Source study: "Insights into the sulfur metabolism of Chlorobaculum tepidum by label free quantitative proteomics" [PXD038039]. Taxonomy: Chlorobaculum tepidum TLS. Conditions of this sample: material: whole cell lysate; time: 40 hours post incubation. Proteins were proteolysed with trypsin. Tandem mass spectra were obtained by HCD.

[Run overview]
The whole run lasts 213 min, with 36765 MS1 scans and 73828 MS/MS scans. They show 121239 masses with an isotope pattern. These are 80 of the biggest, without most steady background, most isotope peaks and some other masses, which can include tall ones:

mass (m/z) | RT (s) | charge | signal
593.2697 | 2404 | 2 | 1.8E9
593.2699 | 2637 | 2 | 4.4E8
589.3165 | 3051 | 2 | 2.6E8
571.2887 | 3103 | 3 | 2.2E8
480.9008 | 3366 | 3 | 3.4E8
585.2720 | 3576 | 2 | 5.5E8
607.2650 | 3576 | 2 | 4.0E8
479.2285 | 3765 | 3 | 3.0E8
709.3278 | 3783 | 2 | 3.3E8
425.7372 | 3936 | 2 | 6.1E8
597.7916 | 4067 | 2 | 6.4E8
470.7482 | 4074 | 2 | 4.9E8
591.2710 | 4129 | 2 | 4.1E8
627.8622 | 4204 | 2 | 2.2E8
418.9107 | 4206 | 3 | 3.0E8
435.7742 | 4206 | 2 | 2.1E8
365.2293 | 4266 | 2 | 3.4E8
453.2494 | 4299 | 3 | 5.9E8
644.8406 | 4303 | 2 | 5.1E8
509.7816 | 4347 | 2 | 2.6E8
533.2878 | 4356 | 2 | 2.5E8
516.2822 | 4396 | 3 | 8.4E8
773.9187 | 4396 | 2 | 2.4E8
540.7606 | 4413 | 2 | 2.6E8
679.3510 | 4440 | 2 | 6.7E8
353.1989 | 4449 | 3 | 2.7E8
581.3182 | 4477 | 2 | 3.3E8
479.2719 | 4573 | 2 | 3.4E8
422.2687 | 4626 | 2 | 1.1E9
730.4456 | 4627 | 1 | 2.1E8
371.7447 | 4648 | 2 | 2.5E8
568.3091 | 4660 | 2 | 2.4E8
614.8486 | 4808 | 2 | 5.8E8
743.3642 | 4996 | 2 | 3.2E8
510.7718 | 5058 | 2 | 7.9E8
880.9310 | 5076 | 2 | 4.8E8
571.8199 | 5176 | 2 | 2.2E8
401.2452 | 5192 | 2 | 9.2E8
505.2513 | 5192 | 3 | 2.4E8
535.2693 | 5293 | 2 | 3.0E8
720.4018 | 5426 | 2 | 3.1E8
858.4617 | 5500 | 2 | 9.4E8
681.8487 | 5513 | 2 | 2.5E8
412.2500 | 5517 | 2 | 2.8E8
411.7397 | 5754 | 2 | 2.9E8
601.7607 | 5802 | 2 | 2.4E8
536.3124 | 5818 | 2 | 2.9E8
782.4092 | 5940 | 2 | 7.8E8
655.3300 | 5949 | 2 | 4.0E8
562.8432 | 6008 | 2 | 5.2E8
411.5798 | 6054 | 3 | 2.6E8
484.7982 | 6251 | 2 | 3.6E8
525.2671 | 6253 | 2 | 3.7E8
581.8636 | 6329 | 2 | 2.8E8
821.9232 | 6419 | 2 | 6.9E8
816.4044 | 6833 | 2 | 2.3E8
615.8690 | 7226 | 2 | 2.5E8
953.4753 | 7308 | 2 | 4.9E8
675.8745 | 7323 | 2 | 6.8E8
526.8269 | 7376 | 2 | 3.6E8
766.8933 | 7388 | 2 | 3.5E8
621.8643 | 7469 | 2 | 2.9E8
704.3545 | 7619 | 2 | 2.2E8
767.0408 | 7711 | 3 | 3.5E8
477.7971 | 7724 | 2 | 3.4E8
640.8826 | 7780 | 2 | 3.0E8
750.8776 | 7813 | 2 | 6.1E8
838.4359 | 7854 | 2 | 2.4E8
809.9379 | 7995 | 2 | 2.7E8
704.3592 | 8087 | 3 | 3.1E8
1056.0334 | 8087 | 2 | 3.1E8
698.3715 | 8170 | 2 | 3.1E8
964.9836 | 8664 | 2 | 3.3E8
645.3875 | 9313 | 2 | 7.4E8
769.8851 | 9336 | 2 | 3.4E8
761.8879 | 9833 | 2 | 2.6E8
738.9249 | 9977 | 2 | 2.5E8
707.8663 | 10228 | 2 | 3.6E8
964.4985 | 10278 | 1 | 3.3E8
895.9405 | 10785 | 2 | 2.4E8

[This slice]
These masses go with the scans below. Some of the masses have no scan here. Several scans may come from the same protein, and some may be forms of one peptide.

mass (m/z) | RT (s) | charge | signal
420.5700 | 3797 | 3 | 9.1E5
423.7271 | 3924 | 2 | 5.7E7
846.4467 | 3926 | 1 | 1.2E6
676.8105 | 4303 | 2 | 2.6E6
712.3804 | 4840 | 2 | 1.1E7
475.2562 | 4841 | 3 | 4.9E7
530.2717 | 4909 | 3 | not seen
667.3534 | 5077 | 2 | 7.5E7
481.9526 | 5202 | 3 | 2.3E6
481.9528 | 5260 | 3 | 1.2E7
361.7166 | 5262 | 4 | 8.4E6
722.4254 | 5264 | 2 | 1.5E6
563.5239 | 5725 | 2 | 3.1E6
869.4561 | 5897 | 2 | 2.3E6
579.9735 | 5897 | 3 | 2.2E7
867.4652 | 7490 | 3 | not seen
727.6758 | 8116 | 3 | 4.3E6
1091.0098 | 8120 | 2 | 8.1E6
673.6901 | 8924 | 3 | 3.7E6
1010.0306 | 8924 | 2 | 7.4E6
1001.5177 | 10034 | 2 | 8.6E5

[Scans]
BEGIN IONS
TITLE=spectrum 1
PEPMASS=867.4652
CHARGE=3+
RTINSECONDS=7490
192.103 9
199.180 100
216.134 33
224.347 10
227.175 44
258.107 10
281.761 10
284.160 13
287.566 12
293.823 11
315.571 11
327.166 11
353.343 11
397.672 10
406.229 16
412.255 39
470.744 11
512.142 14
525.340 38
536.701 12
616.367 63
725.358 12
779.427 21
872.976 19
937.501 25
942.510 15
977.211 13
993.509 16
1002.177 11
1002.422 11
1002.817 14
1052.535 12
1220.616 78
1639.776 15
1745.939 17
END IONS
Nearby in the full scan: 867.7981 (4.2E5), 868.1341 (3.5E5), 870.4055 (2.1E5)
Annotated peaks:
| m/z | ion |
|---|---|
| 406.23 | y(4) |
| 616.37 | y(6) |
| 779.43 | y(7) |
| 937.50 | y(9) |
| 1052.54 | y(10) |
| 1220.62 | y(12) |
| 872.98 | y(17)²⁺ |
| 227.18 | b(2) |
| 199.18 | a(2) |
| 216.13 | int(SK) |
| 258.11 | int(AGE) |
| 284.16 | int(PVS) |
| 412.26 | int(PVSK) |
| 525.34 | int(PVSKL) |
Candidates:
* IIAGEGDSIPVSKLPADGTYPLGTTK 0.90
Source protein: Pyruvate flavodoxin/ferrodoxin oxidoreductase (nifJ, Q8KC02)

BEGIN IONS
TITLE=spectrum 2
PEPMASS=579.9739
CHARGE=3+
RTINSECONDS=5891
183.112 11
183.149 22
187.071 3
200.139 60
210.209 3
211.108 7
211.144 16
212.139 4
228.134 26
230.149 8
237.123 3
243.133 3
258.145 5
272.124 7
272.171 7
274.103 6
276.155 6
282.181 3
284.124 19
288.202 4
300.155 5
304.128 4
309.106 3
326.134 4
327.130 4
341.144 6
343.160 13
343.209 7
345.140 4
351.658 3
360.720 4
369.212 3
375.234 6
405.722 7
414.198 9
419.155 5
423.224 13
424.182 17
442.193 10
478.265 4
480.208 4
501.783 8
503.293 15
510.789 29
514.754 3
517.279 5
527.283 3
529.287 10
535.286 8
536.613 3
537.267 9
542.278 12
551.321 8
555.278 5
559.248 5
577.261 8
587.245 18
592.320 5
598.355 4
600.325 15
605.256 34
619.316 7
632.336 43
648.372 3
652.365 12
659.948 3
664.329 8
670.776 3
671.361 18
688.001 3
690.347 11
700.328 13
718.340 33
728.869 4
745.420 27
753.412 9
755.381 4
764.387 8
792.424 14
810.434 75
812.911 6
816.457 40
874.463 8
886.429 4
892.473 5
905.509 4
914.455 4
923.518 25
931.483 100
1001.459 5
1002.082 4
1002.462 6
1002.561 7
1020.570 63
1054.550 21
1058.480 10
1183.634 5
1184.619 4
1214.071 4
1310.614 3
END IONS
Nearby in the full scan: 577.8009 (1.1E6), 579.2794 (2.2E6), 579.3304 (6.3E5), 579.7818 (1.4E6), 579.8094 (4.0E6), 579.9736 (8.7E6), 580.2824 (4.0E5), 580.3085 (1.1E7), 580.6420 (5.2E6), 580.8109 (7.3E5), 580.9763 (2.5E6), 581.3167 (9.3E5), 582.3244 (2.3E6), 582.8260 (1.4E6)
Annotated peaks:
| m/z | ion |
|---|---|
| 276.16 | y(2) |
| 423.22 | y(3) |
| 551.32 | y(4) |
| 652.37 | y(5) |
| 753.41 | y(6) |
| 810.43 | y(7) |
| 405.72 | y(7)²⁺ |
| 923.52 | y(8) |
| 1020.57 | y(9) |
| 510.79 | y(9)²⁺ |
| 1183.63 | y(10) |
| 592.32 | y(10)²⁺ |
| 671.36 | y(12)²⁺ |
| 728.87 | y(13)²⁺ |
| 764.39 | y(14)²⁺ |
| 812.91 | y(15)²⁺ |
| 542.28 | y(15)³⁺ |
| 211.14 | b(2) |
| 282.18 | b(3) |
| 555.28 | b(6) |
| 718.34 | b(7) |
| 258.15 | y(2)-H2O |
| 792.42 | y(7)-H2O |
| 905.51 | y(8)-H2O |
| 1002.56 | y(9)-H2O |
| 501.78 | y(9)-H2O²⁺ |
| 755.38 | y(14)-H2O²⁺ |
| 537.27 | b(6)-H2O |
| 700.33 | b(7)-H2O |
| 183.15 | a(2) |
| 690.35 | a(7) |
| 274.10 | int(DGT) |
| 284.12 | int(PAD) |
| 341.14 | int(PADG) |
| 345.14 | int(ADGT) |
| 369.21 | int(PLGT) |
| 442.19 | int(PADGT) |
| 478.27 | int(TTKF) |
| 598.36 | int(PLGTTK) |
| 605.26 | int(PADGTY) |
Candidates:
* LPADGTYPLGTTKFEK 0.99
Source protein: Pyruvate flavodoxin/ferrodoxin oxidoreductase (nifJ, Q8KC02)
Likely also present: NLDAIEQSIR (2+), giving b(2) 228.13, y(2) 288.20, b(3) 343.16, y(3) 375.23, b(4) 414.20, y(4) 503.29, b(5) 527.28, y(5) 632.34, y(6) 745.42, y(7) 816.46, y(8) 931.48

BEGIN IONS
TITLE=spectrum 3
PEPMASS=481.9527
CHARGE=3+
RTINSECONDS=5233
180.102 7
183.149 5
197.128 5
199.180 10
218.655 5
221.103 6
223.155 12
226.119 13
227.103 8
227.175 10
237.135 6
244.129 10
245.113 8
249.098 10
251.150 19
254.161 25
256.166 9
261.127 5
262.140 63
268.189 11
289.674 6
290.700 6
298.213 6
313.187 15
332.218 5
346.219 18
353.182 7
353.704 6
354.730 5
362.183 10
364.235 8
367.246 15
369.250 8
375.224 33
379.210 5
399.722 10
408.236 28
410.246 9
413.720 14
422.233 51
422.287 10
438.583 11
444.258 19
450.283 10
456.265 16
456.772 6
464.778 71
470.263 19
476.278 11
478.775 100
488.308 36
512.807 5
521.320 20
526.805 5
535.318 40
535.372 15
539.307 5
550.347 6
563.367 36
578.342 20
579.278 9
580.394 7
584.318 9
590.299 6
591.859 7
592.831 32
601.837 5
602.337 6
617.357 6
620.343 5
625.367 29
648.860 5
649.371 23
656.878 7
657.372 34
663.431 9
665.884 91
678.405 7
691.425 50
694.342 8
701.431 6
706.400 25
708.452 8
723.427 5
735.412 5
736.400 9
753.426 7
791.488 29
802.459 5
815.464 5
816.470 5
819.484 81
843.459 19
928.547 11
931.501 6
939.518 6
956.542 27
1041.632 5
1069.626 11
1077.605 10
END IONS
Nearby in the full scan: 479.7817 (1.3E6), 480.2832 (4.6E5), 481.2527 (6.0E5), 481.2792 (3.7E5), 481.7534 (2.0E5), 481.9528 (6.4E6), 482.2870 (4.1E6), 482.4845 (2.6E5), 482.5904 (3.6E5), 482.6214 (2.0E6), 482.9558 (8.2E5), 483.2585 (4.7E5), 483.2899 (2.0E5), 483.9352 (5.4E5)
Annotated peaks:
| m/z | ion |
|---|---|
| 262.14 | y(2) |
| 375.22 | y(3) |
| 488.31 | y(4) |
| 625.37 | y(5) |
| 313.19 | y(5)²⁺ |
| 753.43 | y(6) |
| 1077.61 | y(9) |
| 539.31 | y(9)²⁺ |
| 617.36 | y(10)²⁺ |
| 665.88 | y(11)²⁺ |
| 444.26 | y(11)³⁺ |
| 367.25 | b(3) |
| 563.37 | b(5) |
| 691.43 | b(6) |
| 346.22 | b(6)²⁺ |
| 819.48 | b(7) |
| 410.25 | b(7)²⁺ |
| 956.54 | b(8) |
| 478.78 | b(8)²⁺ |
| 1069.63 | b(9) |
| 535.32 | b(9)²⁺ |
| 591.86 | b(10)²⁺ |
| 649.37 | b(11)²⁺ |
| 244.13 | y(2)-H2O |
| 245.11 | y(2)-NH3 |
| 735.41 | y(6)-H2O |
| 736.40 | y(6)-NH3 |
| 656.88 | y(11)-H2O²⁺ |
| 657.37 | y(11)-NH3²⁺ |
| 802.46 | b(7)-NH3 |
| 939.52 | b(8)-NH3 |
| 470.26 | b(8)-NH3²⁺ |
| 526.81 | b(9)-NH3²⁺ |
| 183.15 | a(2) |
| 535.37 | a(5) |
| 663.43 | a(6) |
| 791.49 | a(7) |
| 928.55 | a(8) |
| 1041.63 | a(9) |
| 476.28 | p-NH3³⁺ |
| 197.13 | int(PV) |
| 199.18 | int(LI-CO) |
| 223.16 | int(HL-CO) |
| 227.18 | int(LI) |
| 251.15 | int(HL) |
| 254.16 | int(PR) |
| 364.24 | int(HLI) |
| 379.21 | int(QHL) |
| 450.28 | int(PRPV) |
| 578.34 | int(PRPVQ) |
| 706.40 | int(PRPVQQ) |
Candidates:
* LPRPVQQHLIDK 0.99
Source protein: Pyruvate flavodoxin/ferrodoxin oxidoreductase (nifJ, Q8KC02)

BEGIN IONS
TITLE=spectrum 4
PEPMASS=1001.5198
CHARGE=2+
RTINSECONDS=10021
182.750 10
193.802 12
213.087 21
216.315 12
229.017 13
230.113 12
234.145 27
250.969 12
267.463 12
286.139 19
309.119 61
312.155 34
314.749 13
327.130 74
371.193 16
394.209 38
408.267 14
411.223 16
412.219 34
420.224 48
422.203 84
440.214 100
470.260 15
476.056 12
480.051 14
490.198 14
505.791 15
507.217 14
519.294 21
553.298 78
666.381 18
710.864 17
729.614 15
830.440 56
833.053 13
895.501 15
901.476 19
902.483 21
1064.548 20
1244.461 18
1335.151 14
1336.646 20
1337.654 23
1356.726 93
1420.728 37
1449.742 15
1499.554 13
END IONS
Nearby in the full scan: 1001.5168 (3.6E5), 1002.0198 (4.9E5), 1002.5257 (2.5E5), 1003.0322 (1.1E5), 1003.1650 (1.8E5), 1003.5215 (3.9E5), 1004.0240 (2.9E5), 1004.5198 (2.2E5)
Annotated peaks:
| m/z | ion |
|---|---|
| 234.15 | y(2) |
| 420.22 | y(3) |
| 519.29 | y(4) |
| 830.44 | y(7) |
| 901.48 | y(8) |
| 1064.55 | y(9) |
| 1336.65 | y(12) |
| 1449.74 | y(13) |
| 327.13 | b(4) |
| 440.21 | b(5) |
| 553.30 | b(6) |
| 666.38 | b(7) |
| 309.12 | b(4)-H2O |
| 422.20 | b(5)-H2O |
| 412.22 | a(5) |
| 213.09 | int(PD) |
| 312.16 | int(PDV) |
| 411.22 | int(PDVV) |
| 902.48 | y(8) 13C |
| 1337.65 | y(12) 13C |
Candidates:
* (pyro)-QGGTLLINSAYAPDVVWSK 0.99
Source protein: Pyruvate flavodoxin/ferrodoxin oxidoreductase (nifJ, Q8KC02)

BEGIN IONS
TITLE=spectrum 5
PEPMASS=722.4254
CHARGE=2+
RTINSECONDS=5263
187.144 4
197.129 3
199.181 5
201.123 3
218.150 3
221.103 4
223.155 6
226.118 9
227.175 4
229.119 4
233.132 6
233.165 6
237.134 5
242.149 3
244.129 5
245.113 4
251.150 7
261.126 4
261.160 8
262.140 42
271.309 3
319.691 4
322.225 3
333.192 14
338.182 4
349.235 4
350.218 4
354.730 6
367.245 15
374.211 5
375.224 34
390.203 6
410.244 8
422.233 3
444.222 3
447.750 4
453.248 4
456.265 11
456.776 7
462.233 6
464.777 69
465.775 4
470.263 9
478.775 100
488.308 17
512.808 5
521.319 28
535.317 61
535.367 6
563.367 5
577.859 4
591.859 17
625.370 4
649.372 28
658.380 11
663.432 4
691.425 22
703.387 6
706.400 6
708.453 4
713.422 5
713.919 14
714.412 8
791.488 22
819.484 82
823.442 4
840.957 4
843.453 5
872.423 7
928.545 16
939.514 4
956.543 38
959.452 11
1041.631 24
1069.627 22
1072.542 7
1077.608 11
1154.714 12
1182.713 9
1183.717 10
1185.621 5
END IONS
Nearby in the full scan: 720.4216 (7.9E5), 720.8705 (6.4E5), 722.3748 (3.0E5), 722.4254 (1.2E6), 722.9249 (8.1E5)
The same neutral mass as scan 3, at another charge. The peaks in common include that scan's b(9)²⁺, b(10)²⁺, b(11)²⁺, y(2), y(3), y(4), y(5) and y(9).
Annotated peaks:
| m/z | ion |
|---|---|
| 262.14 | y(2) |
| 375.22 | y(3) |
| 488.31 | y(4) |
| 625.37 | y(5) |
| 1077.61 | y(9) |
| 367.25 | b(3) |
| 563.37 | b(5) |
| 691.43 | b(6) |
| 819.48 | b(7) |
| 410.24 | b(7)²⁺ |
| 956.54 | b(8) |
| 478.78 | b(8)²⁺ |
| 1069.63 | b(9) |
| 535.32 | b(9)²⁺ |
| 1182.71 | b(10) |
| 591.86 | b(10)²⁺ |
| 649.37 | b(11)²⁺ |
| 244.13 | y(2)-H2O |
| 245.11 | y(2)-NH3 |
| 349.24 | b(3)-H2O |
| 350.22 | b(3)-NH3 |
| 939.51 | b(8)-NH3 |
| 470.26 | b(8)-NH3²⁺ |
| 663.43 | a(6) |
| 791.49 | a(7) |
| 928.55 | a(8) |
| 1041.63 | a(9) |
| 1154.71 | a(10) |
| 713.42 | p-H2O²⁺ |
| 197.13 | int(PV) |
| 199.18 | int(LI-CO) |
| 201.12 | int(ID-CO) |
| 223.16 | int(HL-CO) |
| 227.18 | int(LI) |
| 229.12 | int(ID) |
| 251.15 | int(HL) |
| 453.25 | int(PVQQ) |
| 703.39 | int(PVQQHL) |
| 706.40 | int(PRPVQQ) |
| 1183.72 | b(10) 13C |
Candidates:
* LPRPVQQHLIDK 0.99
Source protein: Pyruvate flavodoxin/ferrodoxin oxidoreductase (nifJ, Q8KC02)

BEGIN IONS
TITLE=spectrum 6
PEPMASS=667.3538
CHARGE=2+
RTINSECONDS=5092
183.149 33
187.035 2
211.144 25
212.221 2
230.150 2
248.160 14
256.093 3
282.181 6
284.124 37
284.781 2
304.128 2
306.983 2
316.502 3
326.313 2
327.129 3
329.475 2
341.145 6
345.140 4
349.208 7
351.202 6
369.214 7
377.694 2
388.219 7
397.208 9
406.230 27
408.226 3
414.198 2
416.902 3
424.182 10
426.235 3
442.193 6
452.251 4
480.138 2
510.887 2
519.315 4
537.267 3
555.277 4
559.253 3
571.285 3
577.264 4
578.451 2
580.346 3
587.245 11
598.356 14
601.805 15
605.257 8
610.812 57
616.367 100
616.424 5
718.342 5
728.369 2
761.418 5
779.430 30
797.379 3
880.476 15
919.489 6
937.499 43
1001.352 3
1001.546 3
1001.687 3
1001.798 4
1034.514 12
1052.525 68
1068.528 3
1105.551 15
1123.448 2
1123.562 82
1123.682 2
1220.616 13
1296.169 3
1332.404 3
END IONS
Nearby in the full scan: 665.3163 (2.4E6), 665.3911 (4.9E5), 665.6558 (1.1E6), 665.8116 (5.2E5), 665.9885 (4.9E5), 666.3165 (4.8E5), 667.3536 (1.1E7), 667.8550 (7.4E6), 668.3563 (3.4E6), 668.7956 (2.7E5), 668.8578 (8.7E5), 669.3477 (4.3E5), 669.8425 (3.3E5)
Compared with scan 2, the neutral mass is about 404.21 Da lighter. The peaks in common include scan 2's b(2), b(3), b(6) and b(7). Moved by the same mass: that scan's y(5) to 248.16 (y(2) here), y(6) to 349.21 (y(3) here), y(7) to 406.23 (y(4) here), y(8) to 519.32 (y(5) here), y(9) to 616.37 (y(6) here).
Annotated peaks:
| m/z | ion |
|---|---|
| 248.16 | y(2) |
| 349.21 | y(3) |
| 406.23 | y(4) |
| 519.32 | y(5) |
| 616.37 | y(6) |
| 779.43 | y(7) |
| 880.48 | y(8) |
| 937.50 | y(9) |
| 1052.53 | y(10) |
| 1123.56 | y(11) |
| 1220.62 | y(12) |
| 610.81 | y(12)²⁺ |
| 211.14 | b(2) |
| 282.18 | b(3) |
| 397.21 | b(4) |
| 555.28 | b(6) |
| 718.34 | b(7) |
| 230.15 | y(2)-H2O |
| 388.22 | y(4)-H2O |
| 598.36 | y(6)-H2O |
| 761.42 | y(7)-H2O |
| 919.49 | y(9)-H2O |
| 1034.51 | y(10)-H2O |
| 1105.55 | y(11)-H2O |
| 601.81 | y(12)-H2O²⁺ |
| 537.27 | b(6)-H2O |
| 797.38 | b(8)-H2O |
| 1068.53 | b(11)-H2O |
| 183.15 | a(2) |
| 369.21 | a(4) |
| 284.12 | int(PAD) |
| 341.15 | int(PADG) |
| 345.14 | int(ADGT) |
| 442.19 | int(PADGT) |
| 605.26 | int(PADGTY) |
Candidates:
* LPADGTYPLGTTK 0.99
Source protein: Pyruvate flavodoxin/ferrodoxin oxidoreductase (nifJ, Q8KC02)

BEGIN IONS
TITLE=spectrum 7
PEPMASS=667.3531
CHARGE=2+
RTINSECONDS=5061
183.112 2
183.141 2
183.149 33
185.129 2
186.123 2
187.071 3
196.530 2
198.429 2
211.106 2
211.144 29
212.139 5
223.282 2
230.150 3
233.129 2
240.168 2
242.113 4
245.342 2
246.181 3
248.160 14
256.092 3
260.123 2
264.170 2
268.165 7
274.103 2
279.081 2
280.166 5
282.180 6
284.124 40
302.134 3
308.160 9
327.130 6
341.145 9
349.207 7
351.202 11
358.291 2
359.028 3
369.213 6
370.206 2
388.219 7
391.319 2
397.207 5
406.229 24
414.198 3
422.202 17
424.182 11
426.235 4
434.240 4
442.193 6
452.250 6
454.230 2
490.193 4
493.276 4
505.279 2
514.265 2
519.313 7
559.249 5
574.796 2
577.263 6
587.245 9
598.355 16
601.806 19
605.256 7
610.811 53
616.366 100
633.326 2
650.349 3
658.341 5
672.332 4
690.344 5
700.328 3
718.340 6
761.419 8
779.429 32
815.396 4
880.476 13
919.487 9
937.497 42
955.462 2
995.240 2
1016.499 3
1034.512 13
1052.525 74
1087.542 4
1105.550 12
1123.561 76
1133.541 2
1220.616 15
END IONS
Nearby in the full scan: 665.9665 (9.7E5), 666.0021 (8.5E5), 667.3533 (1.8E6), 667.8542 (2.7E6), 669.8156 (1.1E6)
Same precursor as scan 6. Shared peaks include that scan's y(6), y(7), y(8), y(9), y(10), y(11), y(12) and y(12)²⁺.
Annotated peaks:
| m/z | ion |
|---|---|
| 248.16 | y(2) |
| 349.21 | y(3) |
| 406.23 | y(4) |
| 519.31 | y(5) |
| 616.37 | y(6) |
| 779.43 | y(7) |
| 880.48 | y(8) |
| 937.50 | y(9) |
| 1052.53 | y(10) |
| 1123.56 | y(11) |
| 1220.62 | y(12) |
| 610.81 | y(12)²⁺ |
| 211.14 | b(2) |
| 282.18 | b(3) |
| 397.21 | b(4) |
| 454.23 | b(5) |
| 718.34 | b(7) |
| 815.40 | b(8) |
| 230.15 | y(2)-H2O |
| 388.22 | y(4)-H2O |
| 598.36 | y(6)-H2O |
| 761.42 | y(7)-H2O |
| 919.49 | y(9)-H2O |
| 1034.51 | y(10)-H2O |
| 1105.55 | y(11)-H2O |
| 601.81 | y(12)-H2O²⁺ |
| 264.17 | b(3)-H2O |
| 700.33 | b(7)-H2O |
| 183.15 | a(2) |
| 369.21 | a(4) |
| 426.24 | a(5) |
| 690.34 | a(7) |
| 658.34 | p-H2O²⁺ |
| 187.07 | int(AD) |
| 242.11 | int(GTT-H2O) |
| 256.09 | int(DGT-H2O) |
| 260.12 | int(GTT) |
| 268.17 | int(PLG) |
| 274.10 | int(DGT) |
| 284.12 | int(PAD) |
| 341.15 | int(PADG) |
| 442.19 | int(PADGT) |
| 605.26 | int(PADGTY) |
Candidates:
* LPADGTYPLGTTK 0.99
Source protein: Pyruvate flavodoxin/ferrodoxin oxidoreductase (nifJ, Q8KC02)

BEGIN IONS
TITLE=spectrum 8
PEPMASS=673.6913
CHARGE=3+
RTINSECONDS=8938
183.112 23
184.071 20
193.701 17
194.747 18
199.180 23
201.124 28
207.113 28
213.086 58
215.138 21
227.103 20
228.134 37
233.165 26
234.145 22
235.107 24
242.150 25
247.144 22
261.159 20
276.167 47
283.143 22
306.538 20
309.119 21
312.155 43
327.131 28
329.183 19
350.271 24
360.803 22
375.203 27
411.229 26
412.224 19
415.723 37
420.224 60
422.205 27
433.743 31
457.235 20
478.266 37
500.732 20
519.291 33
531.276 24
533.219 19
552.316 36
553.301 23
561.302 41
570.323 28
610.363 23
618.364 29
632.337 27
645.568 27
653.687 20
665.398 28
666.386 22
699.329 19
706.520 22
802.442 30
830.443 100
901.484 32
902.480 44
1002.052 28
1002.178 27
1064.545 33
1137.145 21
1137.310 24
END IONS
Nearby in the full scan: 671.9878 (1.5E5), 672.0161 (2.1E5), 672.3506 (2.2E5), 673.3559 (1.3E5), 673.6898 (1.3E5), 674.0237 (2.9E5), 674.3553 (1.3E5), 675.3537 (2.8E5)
Relative to scan 4, the neutral mass is about 17.03 Da heavier. The peaks in common include scan 4's y(2), y(3), y(4), y(7), y(8) and y(9). Moved by the same mass: that scan's b(5) to 457.24, b(6) to 570.32.
Annotated peaks:
| m/z | ion |
|---|---|
| 234.15 | y(2) |
| 420.22 | y(3) |
| 519.29 | y(4) |
| 618.36 | y(5) |
| 830.44 | y(7) |
| 415.72 | y(7)²⁺ |
| 901.48 | y(8) |
| 1064.55 | y(9) |
| 457.24 | b(5) |
| 570.32 | b(6) |
| 327.13 | b(4)-NH3 |
| 552.32 | b(6)-H2O |
| 553.30 | b(6)-NH3 |
| 665.40 | b(7)-H2O |
| 666.39 | b(7)-NH3 |
| 312.16 | int(PDV) |
| 329.18 | int(GGTL) |
Candidates:
* QGGTLLINSAYAPDVVWSK 0.99
Source protein: Pyruvate flavodoxin/ferrodoxin oxidoreductase (nifJ, Q8KC02)

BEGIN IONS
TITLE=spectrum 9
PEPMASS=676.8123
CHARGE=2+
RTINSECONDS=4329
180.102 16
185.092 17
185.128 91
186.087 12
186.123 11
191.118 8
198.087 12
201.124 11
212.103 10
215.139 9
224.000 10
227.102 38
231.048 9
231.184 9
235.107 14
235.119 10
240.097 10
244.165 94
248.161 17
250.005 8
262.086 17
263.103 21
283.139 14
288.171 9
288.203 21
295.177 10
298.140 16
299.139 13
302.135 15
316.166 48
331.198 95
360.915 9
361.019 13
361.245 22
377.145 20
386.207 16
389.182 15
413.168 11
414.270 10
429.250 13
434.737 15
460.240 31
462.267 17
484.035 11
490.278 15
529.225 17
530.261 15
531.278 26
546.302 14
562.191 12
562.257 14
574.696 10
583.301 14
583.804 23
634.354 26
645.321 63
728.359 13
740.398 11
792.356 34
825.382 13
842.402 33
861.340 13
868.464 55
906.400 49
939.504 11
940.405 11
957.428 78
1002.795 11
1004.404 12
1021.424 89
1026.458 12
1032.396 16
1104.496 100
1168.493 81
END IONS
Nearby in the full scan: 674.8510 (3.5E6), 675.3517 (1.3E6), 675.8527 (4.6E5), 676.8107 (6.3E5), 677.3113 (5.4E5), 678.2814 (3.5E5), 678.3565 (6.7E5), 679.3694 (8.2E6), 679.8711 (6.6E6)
Annotated peaks:
| m/z | ion |
|---|---|
| 244.17 | y(2) |
| 331.20 | y(3) |
| 460.24 | y(4) |
| 531.28 | y(5) |
| 645.32 | y(6) |
| 792.36 | y(7) |
| 906.40 | y(8) |
| 1021.42 | y(9) |
| 1168.49 | y(10) |
| 185.13 | b(2) |
| 728.36 | y(7)-CH4SO |
| 842.40 | y(8)-CH4SO |
| 957.43 | y(9)-CH4SO |
| 1104.50 | y(10)-CH4SO |
| 377.15 | int(FDN) |
Candidates:
* AIFDNM(ox)NAESPK 0.99
Source protein: Pyruvate flavodoxin/ferrodoxin oxidoreductase (nifJ, Q8KC02)

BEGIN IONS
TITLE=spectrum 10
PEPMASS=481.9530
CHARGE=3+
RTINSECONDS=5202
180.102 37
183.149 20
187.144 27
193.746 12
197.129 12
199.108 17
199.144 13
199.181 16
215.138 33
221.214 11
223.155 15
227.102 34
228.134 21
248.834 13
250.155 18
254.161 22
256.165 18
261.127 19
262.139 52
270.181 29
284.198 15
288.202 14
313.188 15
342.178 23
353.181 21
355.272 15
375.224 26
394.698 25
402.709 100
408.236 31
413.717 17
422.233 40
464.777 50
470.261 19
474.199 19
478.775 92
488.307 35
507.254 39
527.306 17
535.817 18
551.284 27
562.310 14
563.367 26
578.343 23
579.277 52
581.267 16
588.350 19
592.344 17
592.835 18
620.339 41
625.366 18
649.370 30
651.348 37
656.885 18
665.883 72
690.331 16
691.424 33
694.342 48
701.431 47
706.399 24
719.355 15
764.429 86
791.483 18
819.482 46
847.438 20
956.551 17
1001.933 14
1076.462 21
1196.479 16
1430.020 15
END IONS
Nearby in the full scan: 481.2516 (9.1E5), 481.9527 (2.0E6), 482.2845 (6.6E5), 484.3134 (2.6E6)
The same precursor as scan 3. The peaks in common include that scan's b(8)²⁺, b(11)²⁺, y(2), y(3), y(4), y(5), y(5)²⁺ and y(11)²⁺.
Annotated peaks:
| m/z | ion |
|---|---|
| 262.14 | y(2) |
| 375.22 | y(3) |
| 488.31 | y(4) |
| 625.37 | y(5) |
| 313.19 | y(5)²⁺ |
| 665.88 | y(11)²⁺ |
| 563.37 | b(5) |
| 691.42 | b(6) |
| 819.48 | b(7) |
| 956.55 | b(8) |
| 478.78 | b(8)²⁺ |
| 649.37 | b(11)²⁺ |
| 470.26 | b(8)-NH3²⁺ |
| 183.15 | a(2) |
| 791.48 | a(7) |
| 578.34 | int(PRPVQ) |
| 706.40 | int(PRPVQQ) |
Candidates:
* LPRPVQQHLIDK 0.99
Source protein: Pyruvate flavodoxin/ferrodoxin oxidoreductase (nifJ, Q8KC02)

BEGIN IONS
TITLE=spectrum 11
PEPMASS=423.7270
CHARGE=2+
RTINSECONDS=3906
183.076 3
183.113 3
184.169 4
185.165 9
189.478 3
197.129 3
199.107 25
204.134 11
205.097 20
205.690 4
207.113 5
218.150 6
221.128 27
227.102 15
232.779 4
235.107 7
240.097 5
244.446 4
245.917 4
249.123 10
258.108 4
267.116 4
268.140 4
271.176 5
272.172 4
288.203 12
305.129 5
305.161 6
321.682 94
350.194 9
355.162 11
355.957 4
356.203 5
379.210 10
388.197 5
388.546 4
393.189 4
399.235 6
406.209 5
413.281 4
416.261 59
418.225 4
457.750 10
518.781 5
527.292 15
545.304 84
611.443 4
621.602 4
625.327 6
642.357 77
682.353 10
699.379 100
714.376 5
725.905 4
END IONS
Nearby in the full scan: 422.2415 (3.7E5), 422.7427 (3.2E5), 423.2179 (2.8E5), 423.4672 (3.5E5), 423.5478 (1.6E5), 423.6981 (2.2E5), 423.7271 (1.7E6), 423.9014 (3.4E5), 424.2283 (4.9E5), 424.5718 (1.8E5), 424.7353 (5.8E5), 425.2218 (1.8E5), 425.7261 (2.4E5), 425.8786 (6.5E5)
Annotated peaks:
| m/z | ion |
|---|---|
| 288.20 | y(2) |
| 416.26 | y(3) |
| 545.30 | y(4) |
| 642.36 | y(5) |
| 321.68 | y(5)²⁺ |
| 699.38 | y(6) |
| 350.19 | y(6)²⁺ |
| 205.10 | b(2) |
| 271.18 | y(2)-NH3 |
| 399.24 | y(3)-NH3 |
| 527.29 | y(4)-H2O |
| 625.33 | y(5)-NH3 |
| 682.35 | y(6)-NH3 |
| 199.11 | int(PE-CO) |
| 227.10 | int(PE) |
| 240.10 | int(EQ-H2O) |
| 258.11 | int(EQ) |
| 355.16 | int(PEQ) |
Candidates:
* FGPEQIR 0.99
Source protein: Pyruvate flavodoxin/ferrodoxin oxidoreductase (nifJ, Q8KC02)

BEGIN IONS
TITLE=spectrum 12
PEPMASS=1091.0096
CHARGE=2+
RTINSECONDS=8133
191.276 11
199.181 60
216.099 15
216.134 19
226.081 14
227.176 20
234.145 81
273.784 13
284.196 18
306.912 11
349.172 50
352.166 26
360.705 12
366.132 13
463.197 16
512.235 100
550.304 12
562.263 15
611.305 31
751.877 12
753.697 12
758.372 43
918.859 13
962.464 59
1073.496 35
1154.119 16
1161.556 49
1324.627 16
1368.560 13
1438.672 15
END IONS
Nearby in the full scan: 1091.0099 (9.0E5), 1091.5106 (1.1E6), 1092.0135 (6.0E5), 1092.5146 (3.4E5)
Annotated peaks:
| m/z | ion |
|---|---|
| 234.15 | y(2) |
| 349.17 | y(3) |
| 512.24 | y(4) |
| 611.31 | y(5) |
| 758.37 | y(6) |
| 962.46 | y(8) |
| 1161.56 | y(10) |
| 1324.63 | y(11) |
| 1438.67 | y(12) |
| 227.18 | b(2) |
| 284.20 | b(3) |
| 216.13 | y(2)-H2O |
| 1073.50 | b(10)-H2O |
| 199.18 | a(2) |
| 216.10 | int(NT) |
| 352.17 | int(GFF) |
| 366.13 | int(YDS) |
Candidates:
* IIGENTDNYAQGFFVYDSK 0.99
Source protein: Pyruvate flavodoxin/ferrodoxin oxidoreductase (nifJ, Q8KC02)

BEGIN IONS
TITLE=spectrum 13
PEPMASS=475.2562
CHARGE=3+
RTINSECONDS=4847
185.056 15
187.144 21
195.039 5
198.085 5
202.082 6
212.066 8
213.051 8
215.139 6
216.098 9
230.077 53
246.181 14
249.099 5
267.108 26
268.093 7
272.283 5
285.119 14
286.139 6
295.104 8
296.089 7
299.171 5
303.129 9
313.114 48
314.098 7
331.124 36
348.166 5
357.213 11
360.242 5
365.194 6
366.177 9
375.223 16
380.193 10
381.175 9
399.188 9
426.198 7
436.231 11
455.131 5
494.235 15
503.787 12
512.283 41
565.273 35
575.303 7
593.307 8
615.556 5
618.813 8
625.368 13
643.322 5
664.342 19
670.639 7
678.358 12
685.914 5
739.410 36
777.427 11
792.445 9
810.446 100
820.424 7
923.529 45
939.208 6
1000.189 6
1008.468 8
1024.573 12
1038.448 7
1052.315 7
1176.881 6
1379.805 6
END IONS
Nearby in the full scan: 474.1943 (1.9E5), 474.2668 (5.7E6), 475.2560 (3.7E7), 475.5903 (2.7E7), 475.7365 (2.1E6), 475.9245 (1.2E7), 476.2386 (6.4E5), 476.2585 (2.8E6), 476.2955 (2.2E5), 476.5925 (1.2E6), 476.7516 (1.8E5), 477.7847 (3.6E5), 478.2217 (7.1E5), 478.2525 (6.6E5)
Annotated peaks:
| m/z | ion |
|---|---|
| 246.18 | y(2) |
| 375.22 | y(3) |
| 512.28 | y(4) |
| 625.37 | y(5) |
| 739.41 | y(6) |
| 810.45 | y(7) |
| 923.53 | y(8) |
| 1024.57 | y(9) |
| 286.14 | b(3) |
| 357.21 | y(3)-H2O |
| 503.79 | y(9)-H2O²⁺ |
| 618.81 | y(11)-NH3²⁺ |
| 299.17 | int(LAN) |
| 313.11 | int(DNT-H2O) |
| 331.12 | int(DNT) |
| 348.17 | int(HEV-H2O) |
| 365.19 | int(NLH) |
| 366.18 | int(HEV) |
| 380.19 | int(LHE) |
| 436.23 | int(ANLH) |
| 494.24 | int(NLHE) |
Candidates:
* AVDNTLANLHEVK 0.99
Source protein: Pyruvate flavodoxin/ferrodoxin oxidoreductase (nifJ, Q8KC02)

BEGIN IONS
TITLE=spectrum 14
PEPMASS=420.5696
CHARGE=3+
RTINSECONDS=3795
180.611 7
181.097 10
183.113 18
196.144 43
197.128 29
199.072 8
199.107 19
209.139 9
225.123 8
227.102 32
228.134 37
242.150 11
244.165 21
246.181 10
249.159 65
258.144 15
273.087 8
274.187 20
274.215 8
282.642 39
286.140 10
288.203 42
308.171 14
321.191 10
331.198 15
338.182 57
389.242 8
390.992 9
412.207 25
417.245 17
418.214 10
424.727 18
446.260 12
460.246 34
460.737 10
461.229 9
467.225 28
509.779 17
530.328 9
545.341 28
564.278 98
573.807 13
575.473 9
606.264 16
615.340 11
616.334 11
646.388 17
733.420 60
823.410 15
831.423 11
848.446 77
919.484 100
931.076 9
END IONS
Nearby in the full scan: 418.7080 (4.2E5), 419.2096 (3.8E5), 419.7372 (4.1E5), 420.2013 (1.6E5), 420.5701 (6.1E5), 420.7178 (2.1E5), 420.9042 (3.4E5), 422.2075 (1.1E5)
Annotated peaks:
| m/z | ion |
|---|---|
| 288.20 | y(2) |
| 417.25 | y(3) |
| 545.34 | y(4) |
| 646.39 | y(5) |
| 733.42 | y(6) |
| 848.45 | y(7) |
| 424.73 | y(7)²⁺ |
| 919.48 | y(8) |
| 460.25 | y(8)²⁺ |
| 509.78 | y(9)²⁺ |
| 573.81 | y(11)²⁺ |
| 242.15 | b(3) |
| 831.42 | y(7)-NH3 |
| 228.13 | int(GAV) |
| 286.14 | int(VAD) |
Candidates:
* IGAVADSTKELR 0.99
Source protein: Pyruvate flavodoxin/ferrodoxin oxidoreductase (nifJ, Q8KC02)

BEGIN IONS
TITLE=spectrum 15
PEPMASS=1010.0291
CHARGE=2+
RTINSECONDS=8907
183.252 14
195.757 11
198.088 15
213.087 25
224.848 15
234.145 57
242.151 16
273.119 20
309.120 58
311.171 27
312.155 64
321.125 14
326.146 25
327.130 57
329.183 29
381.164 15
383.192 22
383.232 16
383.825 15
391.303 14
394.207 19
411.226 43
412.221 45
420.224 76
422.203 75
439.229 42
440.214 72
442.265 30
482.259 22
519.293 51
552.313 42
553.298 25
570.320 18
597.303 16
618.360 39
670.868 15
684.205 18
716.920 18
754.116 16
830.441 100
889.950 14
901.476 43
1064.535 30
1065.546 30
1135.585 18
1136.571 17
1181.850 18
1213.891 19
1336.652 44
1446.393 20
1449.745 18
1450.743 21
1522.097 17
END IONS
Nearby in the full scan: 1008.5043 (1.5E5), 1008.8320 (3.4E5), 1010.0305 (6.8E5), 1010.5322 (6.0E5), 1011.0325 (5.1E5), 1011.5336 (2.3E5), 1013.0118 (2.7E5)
Same neutral mass as scan 8, at another charge. Recurring here: that scan's b(6), y(2), y(3), y(4), y(5), y(7), y(8) and y(9).
Annotated peaks:
| m/z | ion |
|---|---|
| 234.15 | y(2) |
| 420.22 | y(3) |
| 519.29 | y(4) |
| 618.36 | y(5) |
| 830.44 | y(7) |
| 901.48 | y(8) |
| 1064.54 | y(9) |
| 1135.59 | y(10) |
| 1336.65 | y(12) |
| 1449.75 | y(13) |
| 570.32 | b(6) |
| 326.15 | b(4)-H2O |
| 327.13 | b(4)-NH3 |
| 439.23 | b(5)-H2O |
| 440.21 | b(5)-NH3 |
| 552.31 | b(6)-H2O |
| 553.30 | b(6)-NH3 |
| 213.09 | int(PD) |
| 273.12 | int(NSA) |
| 312.16 | int(PDV) |
| 329.18 | int(GGTL) |
| 383.19 | int(APDV) |
| 411.23 | int(PDVV) |
| 597.30 | int(PDVVW) |
| 1065.55 | y(9) 13C |
| 1450.74 | y(13) 13C |
Candidates:
* QGGTLLINSAYAPDVVWSK 0.99
Source protein: Pyruvate flavodoxin/ferrodoxin oxidoreductase (nifJ, Q8KC02)

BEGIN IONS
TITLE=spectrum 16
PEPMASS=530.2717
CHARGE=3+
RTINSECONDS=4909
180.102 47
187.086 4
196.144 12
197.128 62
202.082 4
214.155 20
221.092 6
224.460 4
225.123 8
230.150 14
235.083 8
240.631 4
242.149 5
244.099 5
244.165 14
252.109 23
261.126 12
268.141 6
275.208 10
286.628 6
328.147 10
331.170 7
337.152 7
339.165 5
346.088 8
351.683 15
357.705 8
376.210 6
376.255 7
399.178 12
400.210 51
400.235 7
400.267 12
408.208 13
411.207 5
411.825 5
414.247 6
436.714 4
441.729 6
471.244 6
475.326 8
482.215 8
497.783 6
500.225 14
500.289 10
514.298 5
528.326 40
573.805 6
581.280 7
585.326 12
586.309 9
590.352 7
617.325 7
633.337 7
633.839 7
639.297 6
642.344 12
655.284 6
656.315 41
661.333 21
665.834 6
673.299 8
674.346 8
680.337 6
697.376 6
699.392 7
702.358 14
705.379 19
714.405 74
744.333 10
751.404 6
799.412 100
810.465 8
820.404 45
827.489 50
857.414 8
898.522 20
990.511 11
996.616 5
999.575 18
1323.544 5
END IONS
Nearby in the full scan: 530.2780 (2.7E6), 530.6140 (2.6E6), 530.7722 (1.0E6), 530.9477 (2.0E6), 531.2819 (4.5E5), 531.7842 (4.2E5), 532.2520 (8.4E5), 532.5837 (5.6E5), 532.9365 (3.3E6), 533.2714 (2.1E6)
Annotated peaks:
| m/z | ion |
|---|---|
| 275.21 | y(2) |
| 376.26 | y(3) |
| 475.33 | y(4) |
| 590.35 | y(5) |
| 705.38 | y(6) |
| 820.40 | y(7) |
| 990.51 | y(9) |
| 252.11 | b(2) |
| 399.18 | b(3) |
| 500.23 | b(4) |
| 656.32 | b(6) |
| 235.08 | b(2)-NH3 |
| 482.22 | b(4)-H2O |
| 581.28 | b(5)-H2O |
Candidates:
* NHFTVGIDDDVTKK 0.99
Source protein: Pyruvate flavodoxin/ferrodoxin oxidoreductase (nifJ, Q8KC02)
Likely also present: QINSM(ox)TALWQRPK (3+), giving b(2) 242.15, y(2) 244.17, y(3) 400.27, y(4) 528.33, y(5) 714.41, y(6) 827.49, y(7) 898.52, y(8) 999.58

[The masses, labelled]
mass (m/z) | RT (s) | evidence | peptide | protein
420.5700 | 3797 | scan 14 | IGAVADSTKELR | nifJ
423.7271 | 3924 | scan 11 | FGPEQIR | nifJ
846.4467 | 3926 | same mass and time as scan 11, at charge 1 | FGPEQIR | nifJ
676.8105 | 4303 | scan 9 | AIFDNM(ox)NAESPK | nifJ
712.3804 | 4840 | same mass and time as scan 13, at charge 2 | AVDNTLANLHEVK | nifJ
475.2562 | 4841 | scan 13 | AVDNTLANLHEVK | nifJ
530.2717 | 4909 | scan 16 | NHFTVGIDDDVTKK | nifJ
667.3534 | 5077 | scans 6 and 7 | LPADGTYPLGTTK | nifJ
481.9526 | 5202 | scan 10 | LPRPVQQHLIDK | nifJ
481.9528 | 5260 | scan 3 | LPRPVQQHLIDK | nifJ
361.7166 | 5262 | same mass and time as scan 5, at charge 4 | LPRPVQQHLIDK | nifJ
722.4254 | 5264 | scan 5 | LPRPVQQHLIDK | nifJ
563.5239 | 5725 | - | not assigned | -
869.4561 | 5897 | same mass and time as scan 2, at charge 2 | LPADGTYPLGTTKFEK | nifJ
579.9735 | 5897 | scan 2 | LPADGTYPLGTTKFEK | nifJ
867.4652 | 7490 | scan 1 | IIAGEGDSIPVSKLPADGTYPLGTTK | nifJ
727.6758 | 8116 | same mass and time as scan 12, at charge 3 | IIGENTDNYAQGFFVYDSK | nifJ
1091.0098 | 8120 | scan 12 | IIGENTDNYAQGFFVYDSK | nifJ
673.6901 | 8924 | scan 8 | QGGTLLINSAYAPDVVWSK | nifJ
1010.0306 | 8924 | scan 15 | QGGTLLINSAYAPDVVWSK | nifJ
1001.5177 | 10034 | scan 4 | (pyro)-QGGTLLINSAYAPDVVWSK | nifJ

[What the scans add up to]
- Scans 1, 2, 3, 4, 5, 6, 7, 8, 9, 10, 11, 12, 13, 14, 15 and 16: 11 peptides of Pyruvate flavodoxin/ferrodoxin oxidoreductase (nifJ, Q8KC02). These scans cover residues 382-407, 445-463, 475-481, 511-541, 609-633 and 651-679 of its 1185 residues.